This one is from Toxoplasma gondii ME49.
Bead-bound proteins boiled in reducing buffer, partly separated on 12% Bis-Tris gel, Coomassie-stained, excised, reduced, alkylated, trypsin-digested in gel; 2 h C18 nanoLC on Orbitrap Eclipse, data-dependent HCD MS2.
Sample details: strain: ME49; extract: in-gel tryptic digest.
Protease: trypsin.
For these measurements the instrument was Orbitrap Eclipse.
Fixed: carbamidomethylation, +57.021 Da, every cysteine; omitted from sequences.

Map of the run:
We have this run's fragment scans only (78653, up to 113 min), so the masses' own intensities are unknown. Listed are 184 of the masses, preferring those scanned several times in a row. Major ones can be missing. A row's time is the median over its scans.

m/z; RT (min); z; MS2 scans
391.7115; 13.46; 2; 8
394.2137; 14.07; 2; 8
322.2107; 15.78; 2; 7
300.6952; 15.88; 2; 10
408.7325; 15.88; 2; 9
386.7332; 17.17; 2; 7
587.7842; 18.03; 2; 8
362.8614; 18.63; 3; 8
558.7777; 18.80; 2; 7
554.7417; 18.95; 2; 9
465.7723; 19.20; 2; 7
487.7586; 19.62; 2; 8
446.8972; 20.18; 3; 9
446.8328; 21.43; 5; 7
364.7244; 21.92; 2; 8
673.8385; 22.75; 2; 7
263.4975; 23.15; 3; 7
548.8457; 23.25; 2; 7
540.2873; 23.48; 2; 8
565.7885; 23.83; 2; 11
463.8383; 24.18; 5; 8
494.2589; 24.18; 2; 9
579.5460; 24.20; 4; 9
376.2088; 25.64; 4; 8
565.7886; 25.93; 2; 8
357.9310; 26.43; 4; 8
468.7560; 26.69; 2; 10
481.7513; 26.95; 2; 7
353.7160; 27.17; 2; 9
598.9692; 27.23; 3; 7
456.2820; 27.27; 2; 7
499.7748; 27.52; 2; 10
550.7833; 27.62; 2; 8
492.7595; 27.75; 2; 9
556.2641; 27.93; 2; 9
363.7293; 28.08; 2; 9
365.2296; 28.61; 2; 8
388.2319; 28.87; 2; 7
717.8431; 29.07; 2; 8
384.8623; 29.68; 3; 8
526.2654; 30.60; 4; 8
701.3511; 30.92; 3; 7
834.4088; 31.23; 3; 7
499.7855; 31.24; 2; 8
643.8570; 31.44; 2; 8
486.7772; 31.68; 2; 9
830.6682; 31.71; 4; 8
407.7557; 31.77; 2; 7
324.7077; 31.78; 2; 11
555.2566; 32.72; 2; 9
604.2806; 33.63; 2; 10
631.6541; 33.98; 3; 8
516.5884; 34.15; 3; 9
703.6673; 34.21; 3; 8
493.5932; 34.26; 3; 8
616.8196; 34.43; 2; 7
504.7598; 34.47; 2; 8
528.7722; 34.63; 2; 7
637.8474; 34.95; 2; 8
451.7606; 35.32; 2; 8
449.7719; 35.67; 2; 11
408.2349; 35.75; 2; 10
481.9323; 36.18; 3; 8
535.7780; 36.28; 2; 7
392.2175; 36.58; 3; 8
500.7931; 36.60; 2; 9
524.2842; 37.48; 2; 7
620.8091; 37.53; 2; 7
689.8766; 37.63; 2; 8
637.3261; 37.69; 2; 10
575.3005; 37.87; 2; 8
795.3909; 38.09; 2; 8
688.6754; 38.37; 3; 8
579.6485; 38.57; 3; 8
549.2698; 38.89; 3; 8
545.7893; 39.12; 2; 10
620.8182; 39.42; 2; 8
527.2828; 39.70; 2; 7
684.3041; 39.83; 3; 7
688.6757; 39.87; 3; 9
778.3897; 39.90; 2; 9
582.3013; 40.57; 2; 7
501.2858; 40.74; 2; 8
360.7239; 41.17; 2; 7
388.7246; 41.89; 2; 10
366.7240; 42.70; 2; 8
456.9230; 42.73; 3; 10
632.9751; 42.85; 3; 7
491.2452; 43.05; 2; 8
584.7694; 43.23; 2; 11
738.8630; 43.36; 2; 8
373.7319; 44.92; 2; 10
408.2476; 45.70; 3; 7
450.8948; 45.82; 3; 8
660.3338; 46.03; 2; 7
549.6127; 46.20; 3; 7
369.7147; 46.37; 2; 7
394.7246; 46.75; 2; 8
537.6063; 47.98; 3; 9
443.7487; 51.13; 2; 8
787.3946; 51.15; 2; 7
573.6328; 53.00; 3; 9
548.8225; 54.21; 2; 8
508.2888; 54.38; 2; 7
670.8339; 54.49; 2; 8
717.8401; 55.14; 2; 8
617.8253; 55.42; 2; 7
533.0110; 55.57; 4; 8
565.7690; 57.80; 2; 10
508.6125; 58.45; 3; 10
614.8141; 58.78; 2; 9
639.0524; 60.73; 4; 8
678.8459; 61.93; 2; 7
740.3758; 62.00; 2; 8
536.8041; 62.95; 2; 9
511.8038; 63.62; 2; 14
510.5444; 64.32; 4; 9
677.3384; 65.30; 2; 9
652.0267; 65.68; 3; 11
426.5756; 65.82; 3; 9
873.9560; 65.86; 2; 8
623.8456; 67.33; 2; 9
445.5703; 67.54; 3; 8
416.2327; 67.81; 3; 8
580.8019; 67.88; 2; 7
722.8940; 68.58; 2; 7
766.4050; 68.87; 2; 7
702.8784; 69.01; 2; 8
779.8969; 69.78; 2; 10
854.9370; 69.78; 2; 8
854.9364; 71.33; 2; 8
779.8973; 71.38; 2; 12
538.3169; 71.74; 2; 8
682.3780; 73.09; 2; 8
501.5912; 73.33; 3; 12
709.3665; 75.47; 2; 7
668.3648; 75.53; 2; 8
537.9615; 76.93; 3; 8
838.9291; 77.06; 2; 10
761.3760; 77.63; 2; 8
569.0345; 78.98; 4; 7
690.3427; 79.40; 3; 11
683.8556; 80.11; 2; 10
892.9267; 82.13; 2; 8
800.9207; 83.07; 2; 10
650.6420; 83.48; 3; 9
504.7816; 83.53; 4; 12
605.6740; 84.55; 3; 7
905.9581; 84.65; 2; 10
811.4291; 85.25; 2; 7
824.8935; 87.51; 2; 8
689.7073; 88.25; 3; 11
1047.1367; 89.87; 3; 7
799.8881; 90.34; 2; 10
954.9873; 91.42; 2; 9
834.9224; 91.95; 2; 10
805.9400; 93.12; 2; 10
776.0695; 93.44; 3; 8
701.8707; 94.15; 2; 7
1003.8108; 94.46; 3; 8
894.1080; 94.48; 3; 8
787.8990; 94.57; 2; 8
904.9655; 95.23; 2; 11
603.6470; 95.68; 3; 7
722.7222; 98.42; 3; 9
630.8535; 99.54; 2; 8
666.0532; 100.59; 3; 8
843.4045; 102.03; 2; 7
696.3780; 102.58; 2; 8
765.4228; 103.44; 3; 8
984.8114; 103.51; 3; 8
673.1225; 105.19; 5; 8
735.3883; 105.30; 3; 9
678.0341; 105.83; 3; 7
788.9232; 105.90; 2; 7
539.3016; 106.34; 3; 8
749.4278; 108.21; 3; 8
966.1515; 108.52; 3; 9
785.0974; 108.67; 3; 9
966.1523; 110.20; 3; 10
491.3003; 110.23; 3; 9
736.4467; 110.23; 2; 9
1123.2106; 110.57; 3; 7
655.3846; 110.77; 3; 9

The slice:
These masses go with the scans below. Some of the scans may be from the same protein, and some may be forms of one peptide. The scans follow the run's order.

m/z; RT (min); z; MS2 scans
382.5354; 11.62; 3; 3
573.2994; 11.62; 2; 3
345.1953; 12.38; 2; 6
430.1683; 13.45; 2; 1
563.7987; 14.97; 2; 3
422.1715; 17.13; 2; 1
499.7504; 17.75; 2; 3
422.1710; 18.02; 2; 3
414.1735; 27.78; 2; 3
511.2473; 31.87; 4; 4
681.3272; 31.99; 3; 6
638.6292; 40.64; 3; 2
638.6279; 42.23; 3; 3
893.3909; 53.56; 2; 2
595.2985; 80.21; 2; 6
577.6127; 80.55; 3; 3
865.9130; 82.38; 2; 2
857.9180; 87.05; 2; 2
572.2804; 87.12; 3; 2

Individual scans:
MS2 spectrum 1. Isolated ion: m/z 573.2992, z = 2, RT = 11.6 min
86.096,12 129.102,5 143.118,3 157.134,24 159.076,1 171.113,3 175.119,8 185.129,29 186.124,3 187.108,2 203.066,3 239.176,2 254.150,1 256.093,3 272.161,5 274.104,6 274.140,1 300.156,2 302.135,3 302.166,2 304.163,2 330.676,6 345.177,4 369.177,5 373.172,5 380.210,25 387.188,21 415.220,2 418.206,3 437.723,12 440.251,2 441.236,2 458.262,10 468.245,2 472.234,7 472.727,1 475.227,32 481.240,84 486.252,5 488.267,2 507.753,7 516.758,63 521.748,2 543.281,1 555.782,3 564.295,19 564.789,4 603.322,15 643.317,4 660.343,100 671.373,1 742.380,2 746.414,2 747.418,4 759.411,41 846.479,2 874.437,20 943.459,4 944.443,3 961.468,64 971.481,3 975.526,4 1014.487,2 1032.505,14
Call: LASDVGKGNER - 99%
From: ADP/ATP translocase (TGME49_249900, A0A125YLS6)
Fragment matches:
mz,ion
86.096,L/I immonium
157.134,a2
159.076,int. AS
175.119,y1
185.129,b2
186.124,int. GK
203.066,int. SD
254.150,b3-H2O
256.093,int. ASD-H2O
272.161,b3
274.104,int. ASD
302.135,int. SDV
302.166,y5 2+
304.163,y2
330.676,y6 2+
369.177,b4-H2O
373.172,int. ASDV
380.210,y7 2+
387.188,b4
418.206,y3
437.723,y8 2+
458.262,a5
468.245,b5-H2O
472.234,y9-H2O 2+
472.727,y9-NH3 2+
475.227,y4
481.240,y9 2+
486.252,b5
507.753,y10-H2O 2+
516.758,y10 2+
543.281,b6
564.295,precursor-H2O 2+
564.789,precursor-NH3 2+
603.322,y5
643.317,y6-NH3
660.343,y6
671.373,b7
742.380,y7-NH3
759.411,y7
874.437,y8
943.459,y9-H2O
944.443,y9-NH3
961.468,y9
971.481,b10
1032.505,y10

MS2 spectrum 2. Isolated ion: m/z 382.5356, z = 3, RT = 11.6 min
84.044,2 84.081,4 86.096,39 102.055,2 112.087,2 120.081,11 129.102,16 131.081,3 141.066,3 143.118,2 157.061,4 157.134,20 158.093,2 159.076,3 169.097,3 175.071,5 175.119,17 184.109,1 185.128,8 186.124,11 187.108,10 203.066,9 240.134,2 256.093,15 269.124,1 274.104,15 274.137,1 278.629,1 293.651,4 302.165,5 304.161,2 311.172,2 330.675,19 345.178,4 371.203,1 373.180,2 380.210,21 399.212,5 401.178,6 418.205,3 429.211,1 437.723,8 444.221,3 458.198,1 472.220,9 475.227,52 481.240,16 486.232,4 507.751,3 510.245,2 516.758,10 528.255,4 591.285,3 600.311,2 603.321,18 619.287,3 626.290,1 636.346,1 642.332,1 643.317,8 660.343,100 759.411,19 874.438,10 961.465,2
Same neutral mass as scan 1, at another charge and at about the same time. Shared peaks include scan 1's y6 2+, y7, y7 2+, y8, y8 2+, y9, y9 2+ and y10 2+.
Call: LASDVGKGNER - 99%
From: ADP/ATP translocase (TGME49_249900, A0A125YLS6)
Fragment matches:
mz,ion
84.044,E-H2O immonium
84.081,K-NH3 immonium
86.096,L/I immonium
102.055,E immonium
112.087,R-NH3 immonium
131.081,int. AS-CO
141.066,int. AS-H2O
157.134,a2
158.093,y1-NH3
159.076,int. AS
175.071,int. SD-CO
175.119,y1
185.128,b2
186.124,int. GK
203.066,int. SD
256.093,int. ASD-H2O
274.104,int. ASD
293.651,y5-NH3 2+
302.165,y5 2+
304.161,y2
330.675,y6 2+
371.203,y7-H2O 2+
380.210,y7 2+
401.178,y3-NH3
418.205,y3
429.211,y8-NH3 2+
437.723,y8 2+
458.198,y4-NH3
475.227,y4
481.240,y9 2+
507.751,y10-H2O 2+
516.758,y10 2+
603.321,y5
642.332,y6-H2O
643.317,y6-NH3
660.343,y6
759.411,y7
874.438,y8
961.465,y9

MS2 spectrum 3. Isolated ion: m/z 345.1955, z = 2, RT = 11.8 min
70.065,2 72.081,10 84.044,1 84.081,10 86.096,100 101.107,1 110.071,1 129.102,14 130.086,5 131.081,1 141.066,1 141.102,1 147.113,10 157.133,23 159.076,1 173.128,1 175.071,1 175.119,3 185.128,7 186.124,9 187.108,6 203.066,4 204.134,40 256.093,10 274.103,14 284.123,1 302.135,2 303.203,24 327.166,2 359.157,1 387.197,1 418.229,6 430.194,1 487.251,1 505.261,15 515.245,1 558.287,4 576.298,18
Relative to scan 1, the neutral mass is about 456.21 Da lighter. The peaks in common include that scan's b2. Shifted by that mass: scan 1's y5 to 147.113 (y1 here), y6 to 204.134 (y2 here), y7 to 303.203 (y3 here), y8 to 418.229 (y4 here), y9 to 505.261 (y5 here).
Call: LASDVGK - 99%
From: ADP/ATP translocase (TGME49_249900, A0A125YLS6)
Fragment matches:
mz,ion
72.081,V immonium
84.081,K-NH3 immonium
86.096,L/I immonium
101.107,K immonium
129.102,y1-H2O
130.086,y1-NH3
131.081,int. AS-CO
141.066,int. AS-H2O
147.113,y1
157.133,a2
159.076,int. AS
175.071,int. SD-CO
185.128,b2
186.124,y2-H2O
187.108,y2-NH3
203.066,int. SD
204.134,y2
256.093,int. ASD-H2O
274.103,int. ASD
284.123,int. SDV-H2O
302.135,int. SDV
303.203,y3
359.157,int. SDVG
418.229,y4
487.251,y5-H2O
505.261,y5
558.287,y6-H2O
576.298,y6

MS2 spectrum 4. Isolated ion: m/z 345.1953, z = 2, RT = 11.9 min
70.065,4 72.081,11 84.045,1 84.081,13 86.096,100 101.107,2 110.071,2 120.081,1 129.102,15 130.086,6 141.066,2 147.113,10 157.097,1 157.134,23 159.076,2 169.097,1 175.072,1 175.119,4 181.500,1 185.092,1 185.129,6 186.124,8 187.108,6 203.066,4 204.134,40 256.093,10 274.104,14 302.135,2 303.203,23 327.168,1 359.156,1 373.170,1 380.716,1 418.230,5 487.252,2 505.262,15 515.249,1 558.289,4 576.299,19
Same precursor as scan 3 and at about the same time. Shared peaks include that scan's b2, y1, y2, y3, y4, y5 and y6.
Call: LASDVGK - 99%
From: ADP/ATP translocase (TGME49_249900, A0A125YLS6)
Fragment matches:
mz,ion
72.081,V immonium
84.081,K-NH3 immonium
86.096,L/I immonium
101.107,K immonium
129.102,y1-H2O
130.086,y1-NH3
141.066,int. AS-H2O
147.113,y1
157.097,int. VG
157.134,a2
159.076,int. AS
175.072,int. SD-CO
185.129,b2
186.124,y2-H2O
187.108,y2-NH3
203.066,int. SD
204.134,y2
256.093,int. ASD-H2O
274.104,int. ASD
302.135,int. SDV
303.203,y3
359.156,int. SDVG
373.170,int. ASDV
418.230,y4
487.252,y5-H2O
505.262,y5
558.289,y6-H2O
576.299,y6

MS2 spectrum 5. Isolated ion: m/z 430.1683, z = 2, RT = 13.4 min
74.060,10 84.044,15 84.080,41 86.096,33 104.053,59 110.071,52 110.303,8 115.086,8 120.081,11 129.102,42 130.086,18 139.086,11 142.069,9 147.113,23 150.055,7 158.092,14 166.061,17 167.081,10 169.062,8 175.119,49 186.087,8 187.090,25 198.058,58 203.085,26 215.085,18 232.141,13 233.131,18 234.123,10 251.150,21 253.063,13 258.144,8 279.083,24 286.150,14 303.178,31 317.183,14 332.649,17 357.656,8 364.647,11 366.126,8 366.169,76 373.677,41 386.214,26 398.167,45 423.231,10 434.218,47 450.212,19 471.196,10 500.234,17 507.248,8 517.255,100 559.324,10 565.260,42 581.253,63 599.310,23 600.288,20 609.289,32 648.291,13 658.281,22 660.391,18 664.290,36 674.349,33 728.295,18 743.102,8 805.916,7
Call: MM(ox)M(ox)MAGR - 65%; else MM(ox)MM(ox)AGR - 30%
The doubt is over which residue is modified.
From: ADP/ATP translocase (TGME49_249900, A0A125YLS6)
Fragment matches (first sequence):
mz,ion
104.053,M immonium
158.092,y1-NH3
175.119,y1
215.085,b2-CH4SO
232.141,y2
279.083,b2
286.150,y3-NH3
303.178,y3
332.649,y6-CH4SO 2+
364.647,y6 2+
398.167,precursor-CH4SO 2+
434.218,y4
517.255,y5-CH4SO
581.253,y5
664.290,y6-CH4SO
728.295,y6

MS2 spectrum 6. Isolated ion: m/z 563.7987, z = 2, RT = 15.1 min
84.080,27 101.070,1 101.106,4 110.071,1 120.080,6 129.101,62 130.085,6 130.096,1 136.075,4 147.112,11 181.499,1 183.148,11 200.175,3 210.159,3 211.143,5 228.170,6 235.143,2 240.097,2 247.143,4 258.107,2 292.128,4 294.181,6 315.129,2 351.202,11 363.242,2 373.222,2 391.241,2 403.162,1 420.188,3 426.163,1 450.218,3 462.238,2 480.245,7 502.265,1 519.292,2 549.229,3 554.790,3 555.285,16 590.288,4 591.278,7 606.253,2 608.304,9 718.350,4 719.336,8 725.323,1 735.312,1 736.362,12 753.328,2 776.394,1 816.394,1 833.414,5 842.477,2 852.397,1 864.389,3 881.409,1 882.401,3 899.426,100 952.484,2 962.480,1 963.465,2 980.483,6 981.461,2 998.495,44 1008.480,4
Call: KVYQQEGFK - 99%
From: ADP/ATP translocase (TGME49_249900, A0A125YLS6)
Fragment matches:
mz,ion
84.080,K-NH3 immonium
101.070,Q immonium
101.106,a1
120.080,F immonium
129.101,y1-H2O
130.085,y1-NH3
136.075,Y immonium
147.112,y1
200.175,a2
210.159,b2-H2O
211.143,b2-NH3
228.170,b2
240.097,int. QE-H2O
258.107,int. QE
292.128,int. YQ
294.181,y2
315.129,int. QEG
351.202,y3
363.242,a3
373.222,b3-H2O
420.188,int. YQQ
450.218,y7 2+
462.238,y4-H2O
480.245,y4
502.265,b4-NH3
519.292,b4
549.229,int. YQQE
554.790,precursor-H2O 2+
555.285,precursor-NH3 2+
590.288,y5-H2O
591.278,y5-NH3
608.304,y5
718.350,y6-H2O
719.336,y6-NH3
736.362,y6
776.394,b6
816.394,b7-NH3
833.414,b7
881.409,y7-H2O
882.401,y7-NH3
899.426,y7
952.484,a8
962.480,b8-H2O
963.465,b8-NH3
980.483,b8
981.461,y8-NH3
998.495,y8

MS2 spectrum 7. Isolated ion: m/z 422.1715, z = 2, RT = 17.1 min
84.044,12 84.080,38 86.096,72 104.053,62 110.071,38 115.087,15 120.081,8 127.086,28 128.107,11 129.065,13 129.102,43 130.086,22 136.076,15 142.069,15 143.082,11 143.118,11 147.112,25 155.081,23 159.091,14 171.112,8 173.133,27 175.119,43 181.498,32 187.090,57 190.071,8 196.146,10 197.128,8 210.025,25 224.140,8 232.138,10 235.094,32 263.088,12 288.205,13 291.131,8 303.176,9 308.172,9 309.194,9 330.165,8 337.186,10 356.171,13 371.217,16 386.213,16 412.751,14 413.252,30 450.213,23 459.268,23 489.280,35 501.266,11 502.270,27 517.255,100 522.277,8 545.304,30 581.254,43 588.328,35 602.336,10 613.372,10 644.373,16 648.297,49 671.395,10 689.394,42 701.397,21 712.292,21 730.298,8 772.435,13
Call: MMMM(ox)AGR - 98%
From: ADP/ATP translocase (TGME49_249900, A0A125YLS6)
Fragment matches:
mz,ion
104.053,M immonium
175.119,y1
232.138,y2
235.094,a2
263.088,b2
291.131,y5 2+
303.176,y3
386.213,y4-CH4SO
450.213,y4
517.255,y5-CH4SO
581.254,y5
648.297,y6-CH4SO
712.292,y6

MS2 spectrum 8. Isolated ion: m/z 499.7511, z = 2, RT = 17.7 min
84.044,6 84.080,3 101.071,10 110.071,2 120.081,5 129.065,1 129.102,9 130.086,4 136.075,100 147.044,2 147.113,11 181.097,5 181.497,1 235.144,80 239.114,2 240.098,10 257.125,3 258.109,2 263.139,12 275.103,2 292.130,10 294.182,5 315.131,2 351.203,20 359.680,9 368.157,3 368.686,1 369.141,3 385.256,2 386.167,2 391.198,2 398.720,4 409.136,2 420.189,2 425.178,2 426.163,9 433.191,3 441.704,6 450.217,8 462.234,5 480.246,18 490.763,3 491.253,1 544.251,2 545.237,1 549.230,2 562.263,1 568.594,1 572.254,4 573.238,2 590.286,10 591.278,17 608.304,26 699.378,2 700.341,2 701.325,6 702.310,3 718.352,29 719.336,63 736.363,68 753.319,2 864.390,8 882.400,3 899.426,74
Relative to scan 6, the neutral mass is about 128.10 Da lighter. Shared peaks include scan 6's y1, y2, y3, y4, y5, y6, y7 and y7 2+. Shifted by that mass: scan 6's b4 to 391.198 (b3 here).
Call: VYQQEGFK - 99%
From: ADP/ATP translocase (TGME49_249900, A0A125YLS6)
Fragment matches:
mz,ion
84.044,E-H2O immonium
84.080,K-NH3 immonium
101.071,Q immonium
120.081,F immonium
129.102,y1-H2O
130.086,y1-NH3
136.075,Y immonium
147.113,y1
235.144,a2
240.098,int. QE-H2O
257.125,int. QQ
258.109,int. QE
263.139,b2
292.130,int. YQ
294.182,y2
315.131,int. QEG
351.203,y3
359.680,y6-H2O 2+
368.157,int. QQE-H2O
368.686,y6 2+
386.167,int. QQE
391.198,b3
420.189,int. YQQ
441.704,y7-NH3 2+
450.217,y7 2+
462.234,y4-H2O
480.246,y4
549.230,int. YQQE
591.278,y5-NH3
608.304,y5
718.352,y6-H2O
719.336,y6-NH3
736.363,y6
882.400,y7-NH3
899.426,y7

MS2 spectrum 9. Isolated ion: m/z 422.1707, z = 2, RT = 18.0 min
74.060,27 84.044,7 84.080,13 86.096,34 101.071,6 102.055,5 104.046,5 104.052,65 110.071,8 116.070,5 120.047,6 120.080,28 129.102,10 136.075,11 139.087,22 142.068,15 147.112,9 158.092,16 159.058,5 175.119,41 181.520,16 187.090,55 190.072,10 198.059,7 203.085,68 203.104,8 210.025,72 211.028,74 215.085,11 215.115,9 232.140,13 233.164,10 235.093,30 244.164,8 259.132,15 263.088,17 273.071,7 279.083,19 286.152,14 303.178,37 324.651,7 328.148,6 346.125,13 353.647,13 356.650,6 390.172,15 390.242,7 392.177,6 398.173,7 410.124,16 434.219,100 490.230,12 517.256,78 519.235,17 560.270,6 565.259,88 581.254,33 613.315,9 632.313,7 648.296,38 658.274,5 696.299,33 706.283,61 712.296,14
Call: MM(ox)MMAGR - 40%; else M(ox)MMMAGR - 35%; else MMM(ox)MAGR - 20%
The doubt is over which residue is modified.
From: ADP/ATP translocase (TGME49_249900, A0A125YLS6)
Fragment matches (first sequence):
mz,ion
104.052,M immonium
158.092,y1-NH3
175.119,y1
215.085,b2-CH4SO
215.115,y2-NH3
232.140,y2
279.083,b2
286.152,y3-NH3
303.178,y3
324.651,y6-CH4SO 2+
346.125,b3-CH4SO
356.650,y6 2+
390.172,precursor-CH4SO 2+
410.124,b3
434.219,y4
565.259,y5
648.296,y6-CH4SO
712.296,y6

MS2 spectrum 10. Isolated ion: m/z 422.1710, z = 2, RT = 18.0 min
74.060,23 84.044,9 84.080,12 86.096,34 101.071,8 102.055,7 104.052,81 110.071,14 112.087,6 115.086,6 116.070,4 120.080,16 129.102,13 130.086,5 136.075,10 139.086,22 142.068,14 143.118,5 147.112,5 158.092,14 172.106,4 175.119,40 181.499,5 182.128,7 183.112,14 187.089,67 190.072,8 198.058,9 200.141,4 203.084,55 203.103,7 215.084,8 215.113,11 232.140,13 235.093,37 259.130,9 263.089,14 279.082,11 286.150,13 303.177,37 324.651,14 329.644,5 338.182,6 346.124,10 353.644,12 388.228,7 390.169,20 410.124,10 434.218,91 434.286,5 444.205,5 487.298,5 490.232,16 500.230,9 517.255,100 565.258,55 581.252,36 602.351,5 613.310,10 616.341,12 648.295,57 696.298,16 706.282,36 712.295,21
Call: MMM(ox)MAGR - 45%; else M(ox)MMMAGR - 40%; else MM(ox)MMAGR - 15%
The doubt is over which residue is modified.
From: ADP/ATP translocase (TGME49_249900, A0A125YLS6)
Fragment matches (first sequence):
mz,ion
104.052,M immonium
112.087,R-NH3 immonium
158.092,y1-NH3
175.119,y1
215.113,y2-NH3
232.140,y2
235.093,a2
263.089,b2
286.150,y3-NH3
303.177,y3
346.124,b3-CH4SO
390.169,precursor-CH4SO 2+
410.124,b3
434.218,y4
517.255,y5-CH4SO
581.252,y5
648.295,y6-CH4SO
712.295,y6

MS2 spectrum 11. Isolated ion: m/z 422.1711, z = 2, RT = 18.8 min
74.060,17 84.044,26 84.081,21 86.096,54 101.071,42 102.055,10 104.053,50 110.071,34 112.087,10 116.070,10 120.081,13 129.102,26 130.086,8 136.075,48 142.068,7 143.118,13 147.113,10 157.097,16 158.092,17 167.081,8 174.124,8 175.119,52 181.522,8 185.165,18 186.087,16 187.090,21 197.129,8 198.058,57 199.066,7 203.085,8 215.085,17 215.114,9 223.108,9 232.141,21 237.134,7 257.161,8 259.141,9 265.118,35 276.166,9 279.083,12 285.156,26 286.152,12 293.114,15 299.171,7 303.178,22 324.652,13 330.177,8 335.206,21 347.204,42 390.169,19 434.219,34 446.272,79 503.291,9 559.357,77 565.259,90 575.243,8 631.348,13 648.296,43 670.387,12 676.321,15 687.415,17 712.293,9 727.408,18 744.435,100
Same precursor as scan 7, but 2 min later. A modification may sit on another residue here, which would move the fragments between the two sites. The peaks in common include scan 7's y1, y2, y3 and y6.
Call: MM(ox)MMAGR - 90%; else M(ox)MMMAGR - 10%
The doubt is over which residue is modified.
From: ADP/ATP translocase (TGME49_249900, A0A125YLS6)
Fragment matches (first sequence):
mz,ion
104.053,M immonium
112.087,R-NH3 immonium
158.092,y1-NH3
175.119,y1
215.085,b2-CH4SO
215.114,y2-NH3
232.141,y2
279.083,b2
286.152,y3-NH3
303.178,y3
390.169,precursor-CH4SO 2+
434.219,y4
565.259,y5
648.296,y6-CH4SO
712.293,y6

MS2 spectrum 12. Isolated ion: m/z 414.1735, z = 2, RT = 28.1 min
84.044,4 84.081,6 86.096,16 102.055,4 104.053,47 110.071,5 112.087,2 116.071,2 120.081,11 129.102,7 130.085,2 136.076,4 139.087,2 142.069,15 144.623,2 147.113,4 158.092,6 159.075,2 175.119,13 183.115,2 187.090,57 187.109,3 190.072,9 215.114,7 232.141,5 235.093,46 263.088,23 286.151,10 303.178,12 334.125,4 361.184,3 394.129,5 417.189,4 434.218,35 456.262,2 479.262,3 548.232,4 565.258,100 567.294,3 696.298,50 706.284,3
Compared with scan 11, this peptide measures about 16.00 Da lighter. The peaks in common include scan 11's y1, y2, y3, y4 and y5. Moved by the same mass: that scan's b2 to 263.088, y6 to 696.298.
Call: MMMMAGR - 99%
From: ADP/ATP translocase (TGME49_249900, A0A125YLS6)
Fragment matches:
mz,ion
104.053,M immonium
112.087,R-NH3 immonium
158.092,y1-NH3
175.119,y1
215.114,y2-NH3
232.141,y2
235.093,a2
263.088,b2
286.151,y3-NH3
303.178,y3
334.125,int. MMA
394.129,b3
417.189,y4-NH3
434.218,y4
548.232,y5-NH3
565.258,y5
696.298,y6

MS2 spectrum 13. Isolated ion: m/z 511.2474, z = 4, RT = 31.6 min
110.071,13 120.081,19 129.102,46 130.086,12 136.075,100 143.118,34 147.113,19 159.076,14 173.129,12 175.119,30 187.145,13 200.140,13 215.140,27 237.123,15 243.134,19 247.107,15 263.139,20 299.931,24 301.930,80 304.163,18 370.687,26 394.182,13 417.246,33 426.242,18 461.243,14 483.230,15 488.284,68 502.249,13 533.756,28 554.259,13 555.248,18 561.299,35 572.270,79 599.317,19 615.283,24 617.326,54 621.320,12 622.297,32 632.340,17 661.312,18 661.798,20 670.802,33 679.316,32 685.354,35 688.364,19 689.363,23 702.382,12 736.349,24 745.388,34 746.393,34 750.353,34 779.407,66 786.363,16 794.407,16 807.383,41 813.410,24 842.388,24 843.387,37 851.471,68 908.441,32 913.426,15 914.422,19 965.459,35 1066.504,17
Call: KGEQEIQYTGTADCWKK - 99%
From: ADP/ATP translocase (TGME49_249900, A0A125YLS6)
Fragment matches:
mz,ion
129.102,y1-H2O
130.086,y1-NH3
136.075,Y immonium
147.113,y1
483.230,y8 2+
533.756,y9 2+
554.259,b5-H2O
555.248,b5-NH3
572.270,b5
615.283,y10 2+
621.320,y4
670.802,y11-NH3 2+
679.316,y11 2+
685.354,b6
736.349,y5
807.383,y6
813.410,b7
908.441,y7
965.459,y8
1066.504,y9

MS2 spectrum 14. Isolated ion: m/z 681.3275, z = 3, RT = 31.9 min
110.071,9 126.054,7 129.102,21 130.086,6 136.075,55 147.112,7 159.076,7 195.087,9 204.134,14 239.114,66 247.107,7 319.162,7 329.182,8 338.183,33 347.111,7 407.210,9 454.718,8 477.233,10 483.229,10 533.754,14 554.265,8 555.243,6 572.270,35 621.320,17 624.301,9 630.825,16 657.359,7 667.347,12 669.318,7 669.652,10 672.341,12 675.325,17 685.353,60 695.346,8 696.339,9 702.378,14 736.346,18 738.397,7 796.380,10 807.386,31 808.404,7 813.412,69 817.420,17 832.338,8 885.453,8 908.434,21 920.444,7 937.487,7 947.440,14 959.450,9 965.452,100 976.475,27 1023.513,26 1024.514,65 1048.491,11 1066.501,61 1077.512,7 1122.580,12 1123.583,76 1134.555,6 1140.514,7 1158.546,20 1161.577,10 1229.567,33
The same neutral mass as scan 13, in a different charge state and at about the same time. The peaks in common include scan 13's y4, y5, y6, y7, y8, y8 2+, y9 and y9 2+.
Call: KGEQEIQYTGTADCWKK - 99%
From: ADP/ATP translocase (TGME49_249900, A0A125YLS6)
Fragment matches:
mz,ion
129.102,y1-H2O
130.086,y1-NH3
136.075,Y immonium
147.112,y1
159.076,int. TG
407.210,b7 2+
454.718,y7 2+
483.229,y8 2+
533.754,y9 2+
554.265,b5-H2O
555.243,b5-NH3
572.270,b5
621.320,y4
657.359,a6
667.347,b6-H2O
675.325,precursor-H2O 3+
685.353,b6
736.346,y5
796.380,b7-NH3
807.386,y6
813.412,b7
908.434,y7
947.440,y8-H2O
959.450,b8-NH3
965.452,y8
976.475,b8
1048.491,y9-H2O
1066.501,y9
1077.512,b9
1134.555,b10
1229.567,y10
Probable co-eluting peptide: THVSQLAFSADGK, charge 2, m/z 680.85; its peaks: y2 204.134, b2 239.114, y3 319.162, b3 338.183, y5 477.233, y6 624.301, y10 1023.513, y11 1122.580

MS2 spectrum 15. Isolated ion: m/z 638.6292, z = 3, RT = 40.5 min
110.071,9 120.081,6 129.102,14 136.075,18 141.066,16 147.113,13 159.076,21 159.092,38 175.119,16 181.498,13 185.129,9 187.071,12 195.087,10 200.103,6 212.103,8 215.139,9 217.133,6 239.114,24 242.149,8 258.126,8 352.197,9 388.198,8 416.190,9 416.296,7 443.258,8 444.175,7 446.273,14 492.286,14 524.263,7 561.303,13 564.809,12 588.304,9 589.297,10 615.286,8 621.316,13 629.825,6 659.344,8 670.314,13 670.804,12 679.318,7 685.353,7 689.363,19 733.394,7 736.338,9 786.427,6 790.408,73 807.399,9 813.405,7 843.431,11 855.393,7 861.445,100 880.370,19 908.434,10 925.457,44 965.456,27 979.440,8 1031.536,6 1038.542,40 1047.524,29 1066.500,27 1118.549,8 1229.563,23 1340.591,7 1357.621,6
Against scan 13, this peptide measures about 128.09 Da lighter. Shared peaks include scan 13's y1, y4, y5, y7, y8, y9, y10 2+ and y11 2+. Shifted by that mass: scan 13's b5 to 444.175 (b4 here).
Call: GEQEIQYTGTADCWKK - 99%
From: ADP/ATP translocase (TGME49_249900, A0A125YLS6)
Fragment matches:
mz,ion
129.102,y1-H2O
136.075,Y immonium
147.113,y1
159.076,a2
159.092,W immonium
187.071,b2
444.175,b4
615.286,y10 2+
621.316,y4
670.314,y11-H2O 2+
670.804,y11-NH3 2+
679.318,y11 2+
736.338,y5
855.393,y14-H2O 2+
908.434,y7
965.456,y8
1066.500,y9
1229.563,y10
1340.591,y11-NH3
1357.621,y11

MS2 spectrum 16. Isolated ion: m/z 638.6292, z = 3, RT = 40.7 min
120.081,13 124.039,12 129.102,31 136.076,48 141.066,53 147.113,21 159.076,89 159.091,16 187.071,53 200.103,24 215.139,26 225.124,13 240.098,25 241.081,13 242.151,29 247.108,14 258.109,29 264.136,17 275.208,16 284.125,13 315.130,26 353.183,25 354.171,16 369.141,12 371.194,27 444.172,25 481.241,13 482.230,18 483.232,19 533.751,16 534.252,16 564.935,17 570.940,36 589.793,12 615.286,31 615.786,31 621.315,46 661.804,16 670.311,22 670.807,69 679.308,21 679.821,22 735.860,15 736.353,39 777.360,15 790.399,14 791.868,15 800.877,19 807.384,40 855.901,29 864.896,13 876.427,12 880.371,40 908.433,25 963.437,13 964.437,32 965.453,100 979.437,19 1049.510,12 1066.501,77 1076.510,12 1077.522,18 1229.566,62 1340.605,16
The same precursor as scan 15 and at about the same time. Recurring here: that scan's y4, y5, y7, y8, y9, y10, y10 2+ and y11 2+.
Call: GEQEIQYTGTADCWKK - 99%
From: ADP/ATP translocase (TGME49_249900, A0A125YLS6)
Fragment matches:
mz,ion
129.102,y1-H2O
136.076,Y immonium
147.113,y1
159.076,a2
159.091,W immonium
187.071,b2
240.098,int. EQ-H2O
242.151,int. IQ
258.109,int. EQ
275.208,y2
315.130,b3
353.183,int. QEI-H2O
371.194,int. QEI
444.172,b4
483.232,y8 2+
533.751,y9 2+
534.252,y9 2+ isotope
615.286,y10 2+
615.786,y10 2+ isotope
621.315,y4
670.311,y11-H2O 2+
670.807,y11-NH3 2+
679.308,y11 2+
735.860,y12 2+
736.353,y5
791.868,y13-NH3 2+
807.384,y6
855.901,y14-NH3 2+
908.433,y7
965.453,y8
1066.501,y9
1229.566,y10
1340.605,y11-NH3

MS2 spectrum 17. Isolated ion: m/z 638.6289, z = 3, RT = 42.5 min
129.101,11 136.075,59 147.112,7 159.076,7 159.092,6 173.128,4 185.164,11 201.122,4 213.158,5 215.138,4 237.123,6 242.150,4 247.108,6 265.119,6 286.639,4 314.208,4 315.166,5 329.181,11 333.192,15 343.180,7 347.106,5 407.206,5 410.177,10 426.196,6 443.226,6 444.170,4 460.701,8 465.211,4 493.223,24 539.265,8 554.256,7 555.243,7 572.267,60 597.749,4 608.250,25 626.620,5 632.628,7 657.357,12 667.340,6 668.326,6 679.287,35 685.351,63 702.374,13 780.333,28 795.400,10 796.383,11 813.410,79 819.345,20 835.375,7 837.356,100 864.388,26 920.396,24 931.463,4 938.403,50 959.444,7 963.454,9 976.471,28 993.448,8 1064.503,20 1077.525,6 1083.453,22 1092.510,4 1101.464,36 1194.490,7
Relative to scan 13, the neutral mass is about 128.10 Da lighter. Shared peaks include that scan's b5, b6, b7 and y1. Moved by the same mass: that scan's y4 to 493.223 (y3 here), y5 to 608.250 (y4 here), y6 to 679.287 (y5 here), y7 to 780.333 (y6 here), y8 to 837.356 (y7 here).
Call: KGEQEIQYTGTADCWK - 99%
From: ADP/ATP translocase (TGME49_249900, A0A125YLS6)
Fragment matches:
mz,ion
129.101,y1-H2O
136.075,Y immonium
147.112,y1
159.076,int. TG
159.092,W immonium
237.123,int. YT-CO
242.150,int. IQ
247.108,int. YT-H2O
265.119,int. YT
286.639,b5 2+
315.166,b3
333.192,y2
343.180,b6 2+
407.206,b7 2+
410.177,y7-H2O 2+
426.196,b4-NH3
443.226,b4
444.170,int. GEQE
460.701,y8-H2O 2+
493.223,y3
539.265,b9 2+
554.256,b5-H2O
555.243,b5-NH3
572.267,b5
608.250,y4
632.628,precursor-H2O 3+
657.357,a6
667.340,b6-H2O
668.326,b6-NH3
679.287,y5
685.351,b6
780.333,y6
795.400,b7-H2O
796.383,b7-NH3
813.410,b7
819.345,y7-H2O
837.356,y7
920.396,y8-H2O
938.403,y8
959.444,b8-NH3
976.471,b8
1077.525,b9
1083.453,y9-H2O
1101.464,y9

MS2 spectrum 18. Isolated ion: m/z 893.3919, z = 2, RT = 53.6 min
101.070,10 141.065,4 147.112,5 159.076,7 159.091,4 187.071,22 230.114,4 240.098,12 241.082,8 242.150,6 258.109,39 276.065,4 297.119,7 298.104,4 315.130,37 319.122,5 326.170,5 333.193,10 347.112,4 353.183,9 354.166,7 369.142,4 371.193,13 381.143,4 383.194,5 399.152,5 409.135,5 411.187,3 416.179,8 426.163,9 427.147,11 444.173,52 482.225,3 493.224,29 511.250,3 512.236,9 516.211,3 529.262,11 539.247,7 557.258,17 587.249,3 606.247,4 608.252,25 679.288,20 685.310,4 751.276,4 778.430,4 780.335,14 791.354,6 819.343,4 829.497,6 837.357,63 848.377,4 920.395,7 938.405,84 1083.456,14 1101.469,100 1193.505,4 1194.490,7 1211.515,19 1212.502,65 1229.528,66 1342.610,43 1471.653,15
Compared with scan 17, this peptide measures about 128.10 Da lighter. Recurring here: scan 17's y2, y3, y4, y5, y6, y7, y8 and y9. Shifted by that mass: scan 17's b3 to 187.071 (b2 here), b4 to 315.130 (b3 here), b5 to 444.173 (b4 here), b6 to 557.258 (b5 here), b7 to 685.310 (b6 here).
Call: GEQEIQYTGTADCWK - 99%
From: ADP/ATP translocase (TGME49_249900, A0A125YLS6)
Fragment matches:
mz,ion
101.070,Q immonium
147.112,y1
159.076,a2
159.091,W immonium
187.071,b2
230.114,int. GTA
240.098,int. EQ-H2O
242.150,int. IQ
258.109,int. EQ
276.065,int. DC
297.119,b3-H2O
298.104,b3-NH3
315.130,b3
333.193,y2
353.183,int. QEI-H2O
371.193,int. QEI
416.179,a4
426.163,b4-H2O
427.147,b4-NH3
444.173,b4
493.224,y3
529.262,a5
539.247,b5-H2O
557.258,b5
608.252,y4
679.288,y5
685.310,b6
780.335,y6
791.354,y13-H2O 2+
819.343,y7-H2O
837.357,y7
848.377,b7
920.395,y8-H2O
938.405,y8
1083.456,y9-H2O
1101.469,y9
1211.515,y10-H2O
1212.502,y10-NH3
1229.528,y10
1342.610,y11
1471.653,y12

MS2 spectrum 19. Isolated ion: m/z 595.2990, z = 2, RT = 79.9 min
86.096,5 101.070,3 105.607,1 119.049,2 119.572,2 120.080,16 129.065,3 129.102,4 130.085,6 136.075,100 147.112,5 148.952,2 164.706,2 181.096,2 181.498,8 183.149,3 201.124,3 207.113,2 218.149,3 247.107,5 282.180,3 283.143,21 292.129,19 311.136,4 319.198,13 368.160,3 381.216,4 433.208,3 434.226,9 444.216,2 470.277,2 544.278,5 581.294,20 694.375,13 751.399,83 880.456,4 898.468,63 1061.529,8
Call: GAYFGLFDTAK - 99%
From: ADP/ATP translocase (TGME49_249900, A0A125YLS6)
Fragment matches:
mz,ion
86.096,L/I immonium
101.070,a2
120.080,F immonium
129.065,b2
129.102,y1-H2O
130.085,y1-NH3
136.075,Y immonium
147.112,y1
201.124,y2-NH3
218.149,y2
283.143,int. YF-CO
292.129,b3
311.136,int. YF
319.198,y3
368.160,int. YFG
433.208,int. GLFD
434.226,y4
581.294,y5
694.375,y6
751.399,y7
880.456,y8-H2O
898.468,y8
1061.529,y9

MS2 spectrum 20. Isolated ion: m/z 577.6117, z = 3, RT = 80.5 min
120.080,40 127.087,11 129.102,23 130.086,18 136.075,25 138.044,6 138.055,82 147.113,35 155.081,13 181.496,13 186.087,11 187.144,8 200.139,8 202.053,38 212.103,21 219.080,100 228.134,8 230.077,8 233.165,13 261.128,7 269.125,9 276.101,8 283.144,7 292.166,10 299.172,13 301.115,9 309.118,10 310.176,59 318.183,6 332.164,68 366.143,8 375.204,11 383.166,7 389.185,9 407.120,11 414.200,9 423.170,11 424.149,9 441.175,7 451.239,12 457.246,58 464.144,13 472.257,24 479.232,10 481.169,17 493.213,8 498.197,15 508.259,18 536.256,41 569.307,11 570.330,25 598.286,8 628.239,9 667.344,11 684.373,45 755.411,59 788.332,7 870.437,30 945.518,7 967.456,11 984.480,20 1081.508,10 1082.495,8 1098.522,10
Call: AM(ox)LFGPNNDANLFYK - 99%
From: ADP/ATP translocase (TGME49_249900, A0A125YLS6)
Fragment matches:
mz,ion
120.080,F immonium
129.102,y1-H2O
130.086,y1-NH3
136.075,Y immonium
147.113,y1
155.081,b2-CH4SO
186.087,int. AN
200.139,int. NL-CO
212.103,int. PN
219.080,b2
228.134,int. NL
230.077,int. ND
261.128,int. M(ox)L
269.125,int. GPN
292.166,y2-H2O
299.172,int. ANL
301.115,int. NDA
310.176,y2
318.183,int. LFG
332.164,b3
375.204,int. NLF
383.166,int. GPNN
414.200,int. DANL
441.175,int. PNND
451.239,a4
457.246,y3
472.257,b5-CH4SO
479.232,b4
508.259,a5
536.256,b5
569.307,b6-CH4SO
570.330,y4
598.286,y10 2+
667.344,y5-NH3
684.373,y5
755.411,y6
870.437,y7
967.456,y8-NH3
984.480,y8
1098.522,y9

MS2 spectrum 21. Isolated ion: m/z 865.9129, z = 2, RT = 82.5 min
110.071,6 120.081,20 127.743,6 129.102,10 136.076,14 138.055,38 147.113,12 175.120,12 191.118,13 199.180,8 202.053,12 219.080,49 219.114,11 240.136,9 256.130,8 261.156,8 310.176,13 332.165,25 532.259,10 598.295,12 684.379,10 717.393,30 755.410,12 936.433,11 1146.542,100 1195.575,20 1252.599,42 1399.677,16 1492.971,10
The same neutral mass as scan 20, in a different charge state, but 2 min later. Shared peaks include that scan's b2, b3, y1, y2, y5, y6 and y10 2+.
Call: AM(ox)LFGPNNDANLFYK - 99%
From: ADP/ATP translocase (TGME49_249900, A0A125YLS6)
Fragment matches:
mz,ion
120.081,F immonium
129.102,y1-H2O
136.076,Y immonium
147.113,y1
219.080,b2
310.176,y2
332.165,b3
598.295,y10 2+
684.379,y5
755.410,y6
1195.575,y10
1252.599,y11
1399.677,y12

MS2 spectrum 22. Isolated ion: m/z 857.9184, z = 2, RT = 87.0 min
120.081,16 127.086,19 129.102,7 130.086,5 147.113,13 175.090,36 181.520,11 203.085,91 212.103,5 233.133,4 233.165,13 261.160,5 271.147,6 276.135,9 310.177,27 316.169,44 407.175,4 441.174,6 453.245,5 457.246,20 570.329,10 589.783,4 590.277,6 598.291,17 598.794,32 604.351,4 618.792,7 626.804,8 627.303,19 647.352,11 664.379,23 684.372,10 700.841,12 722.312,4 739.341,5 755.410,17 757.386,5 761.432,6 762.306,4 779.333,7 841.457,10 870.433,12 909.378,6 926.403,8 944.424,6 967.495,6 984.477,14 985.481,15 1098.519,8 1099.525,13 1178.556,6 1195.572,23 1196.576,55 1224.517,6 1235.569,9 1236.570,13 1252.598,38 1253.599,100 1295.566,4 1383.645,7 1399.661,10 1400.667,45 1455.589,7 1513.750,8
Against scan 21, this peptide measures about 15.99 Da lighter. The peaks in common include that scan's y1, y2, y5, y6, y10, y10 2+, y11 and y12. Moved by the same mass: that scan's b2 to 203.085, b3 to 316.169.
Call: AMLFGPNNDANLFYK - 99%
From: ADP/ATP translocase (TGME49_249900, A0A125YLS6)
Fragment matches:
mz,ion
120.081,F immonium
129.102,y1-H2O
130.086,y1-NH3
147.113,y1
175.090,a2
203.085,b2
212.103,int. PN
233.165,int. LF-CO
261.160,int. LF
310.177,y2
316.169,b3
441.174,int. PNND
457.246,y3
570.329,y4
589.783,y10-NH3 2+
598.291,y10 2+
626.804,y11 2+
684.372,y5
755.410,y6
870.433,y7
984.477,y8
985.481,y8 isotope
1098.519,y9
1178.556,y10-NH3
1195.572,y10
1235.569,y11-NH3
1236.570,y11-NH3 isotope
1252.598,y11
1399.661,y12

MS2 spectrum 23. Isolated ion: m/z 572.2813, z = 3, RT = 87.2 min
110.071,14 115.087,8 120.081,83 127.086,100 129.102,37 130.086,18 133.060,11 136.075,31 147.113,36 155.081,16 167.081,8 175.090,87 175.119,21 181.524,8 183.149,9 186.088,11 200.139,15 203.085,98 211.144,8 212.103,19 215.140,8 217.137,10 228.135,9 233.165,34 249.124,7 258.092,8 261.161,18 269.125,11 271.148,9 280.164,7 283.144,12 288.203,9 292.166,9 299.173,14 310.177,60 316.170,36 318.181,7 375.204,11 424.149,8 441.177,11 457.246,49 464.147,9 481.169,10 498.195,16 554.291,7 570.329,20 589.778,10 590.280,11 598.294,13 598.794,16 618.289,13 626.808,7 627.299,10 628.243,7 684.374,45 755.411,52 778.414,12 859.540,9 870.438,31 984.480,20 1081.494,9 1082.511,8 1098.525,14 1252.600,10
Same neutral mass as scan 22, at another charge and at about the same time. Recurring here: that scan's y5, y6, y7, y8, y9, y10 2+, y11 and y11 2+.
Call: AMLFGPNNDANLFYK - 99%
From: ADP/ATP translocase (TGME49_249900, A0A125YLS6)
Fragment matches:
mz,ion
120.081,F immonium
127.086,int. GP-CO
129.102,y1-H2O
130.086,y1-NH3
136.075,Y immonium
147.113,y1
155.081,int. GP
175.090,a2
186.088,int. AN
200.139,int. NL-CO
203.085,b2
212.103,int. PN
228.135,int. NL
233.165,int. LF-CO
261.161,int. LF
269.125,int. GPN
292.166,y2-H2O
299.173,int. ANL
310.177,y2
316.170,b3
318.181,int. LFG
375.204,int. NLF
441.177,int. PNND
457.246,y3
570.329,y4
589.778,y10-NH3 2+
590.280,y10-NH3 2+ isotope
598.294,y10 2+
598.794,y10 2+ isotope
618.289,y11-NH3 2+
626.808,y11 2+
684.374,y5
755.411,y6
870.438,y7
984.480,y8
1081.494,y9-NH3
1098.525,y9
1252.600,y11

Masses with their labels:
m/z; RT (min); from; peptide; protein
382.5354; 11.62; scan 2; LASDVGKGNER; ADP/ATP translocase (A0A125YLS6)
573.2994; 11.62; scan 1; LASDVGKGNER; ADP/ATP translocase (A0A125YLS6)
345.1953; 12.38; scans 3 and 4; LASDVGK; ADP/ATP translocase (A0A125YLS6)
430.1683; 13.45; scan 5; MM(ox)M(ox)MAGR (site uncertain); ADP/ATP translocase (A0A125YLS6)
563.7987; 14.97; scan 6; KVYQQEGFK; ADP/ATP translocase (A0A125YLS6)
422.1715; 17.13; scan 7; MMMM(ox)AGR; ADP/ATP translocase (A0A125YLS6)
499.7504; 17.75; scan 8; VYQQEGFK; ADP/ATP translocase (A0A125YLS6)
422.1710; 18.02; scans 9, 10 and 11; MM(ox)MMAGR (site uncertain); ADP/ATP translocase (A0A125YLS6)
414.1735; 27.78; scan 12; MMMMAGR; ADP/ATP translocase (A0A125YLS6)
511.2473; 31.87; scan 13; KGEQEIQYTGTADCWKK; ADP/ATP translocase (A0A125YLS6)
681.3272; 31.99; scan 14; KGEQEIQYTGTADCWKK; ADP/ATP translocase (A0A125YLS6)
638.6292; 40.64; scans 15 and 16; GEQEIQYTGTADCWKK; ADP/ATP translocase (A0A125YLS6)
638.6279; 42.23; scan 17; KGEQEIQYTGTADCWK; ADP/ATP translocase (A0A125YLS6)
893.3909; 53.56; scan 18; GEQEIQYTGTADCWK; ADP/ATP translocase (A0A125YLS6)
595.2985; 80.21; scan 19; GAYFGLFDTAK; ADP/ATP translocase (A0A125YLS6)
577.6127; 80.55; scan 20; AM(ox)LFGPNNDANLFYK; ADP/ATP translocase (A0A125YLS6)
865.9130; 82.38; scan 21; AM(ox)LFGPNNDANLFYK; ADP/ATP translocase (A0A125YLS6)
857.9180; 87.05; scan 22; AMLFGPNNDANLFYK; ADP/ATP translocase (A0A125YLS6)
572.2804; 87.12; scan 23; AMLFGPNNDANLFYK; ADP/ATP translocase (A0A125YLS6)

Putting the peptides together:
- Scans 1, 2, 3, 4, 5, 6, 7, 8, 9, 10, 11, 12, 13, 14, 15, 16, 17, 18, 19, 20, 21, 22 and 23: 11 peptides of ADP/ATP translocase (TGME49_249900, A0A125YLS6). These scans cover residues 158-168, 205-230, 255-261 and 263-287 of its 318 residues.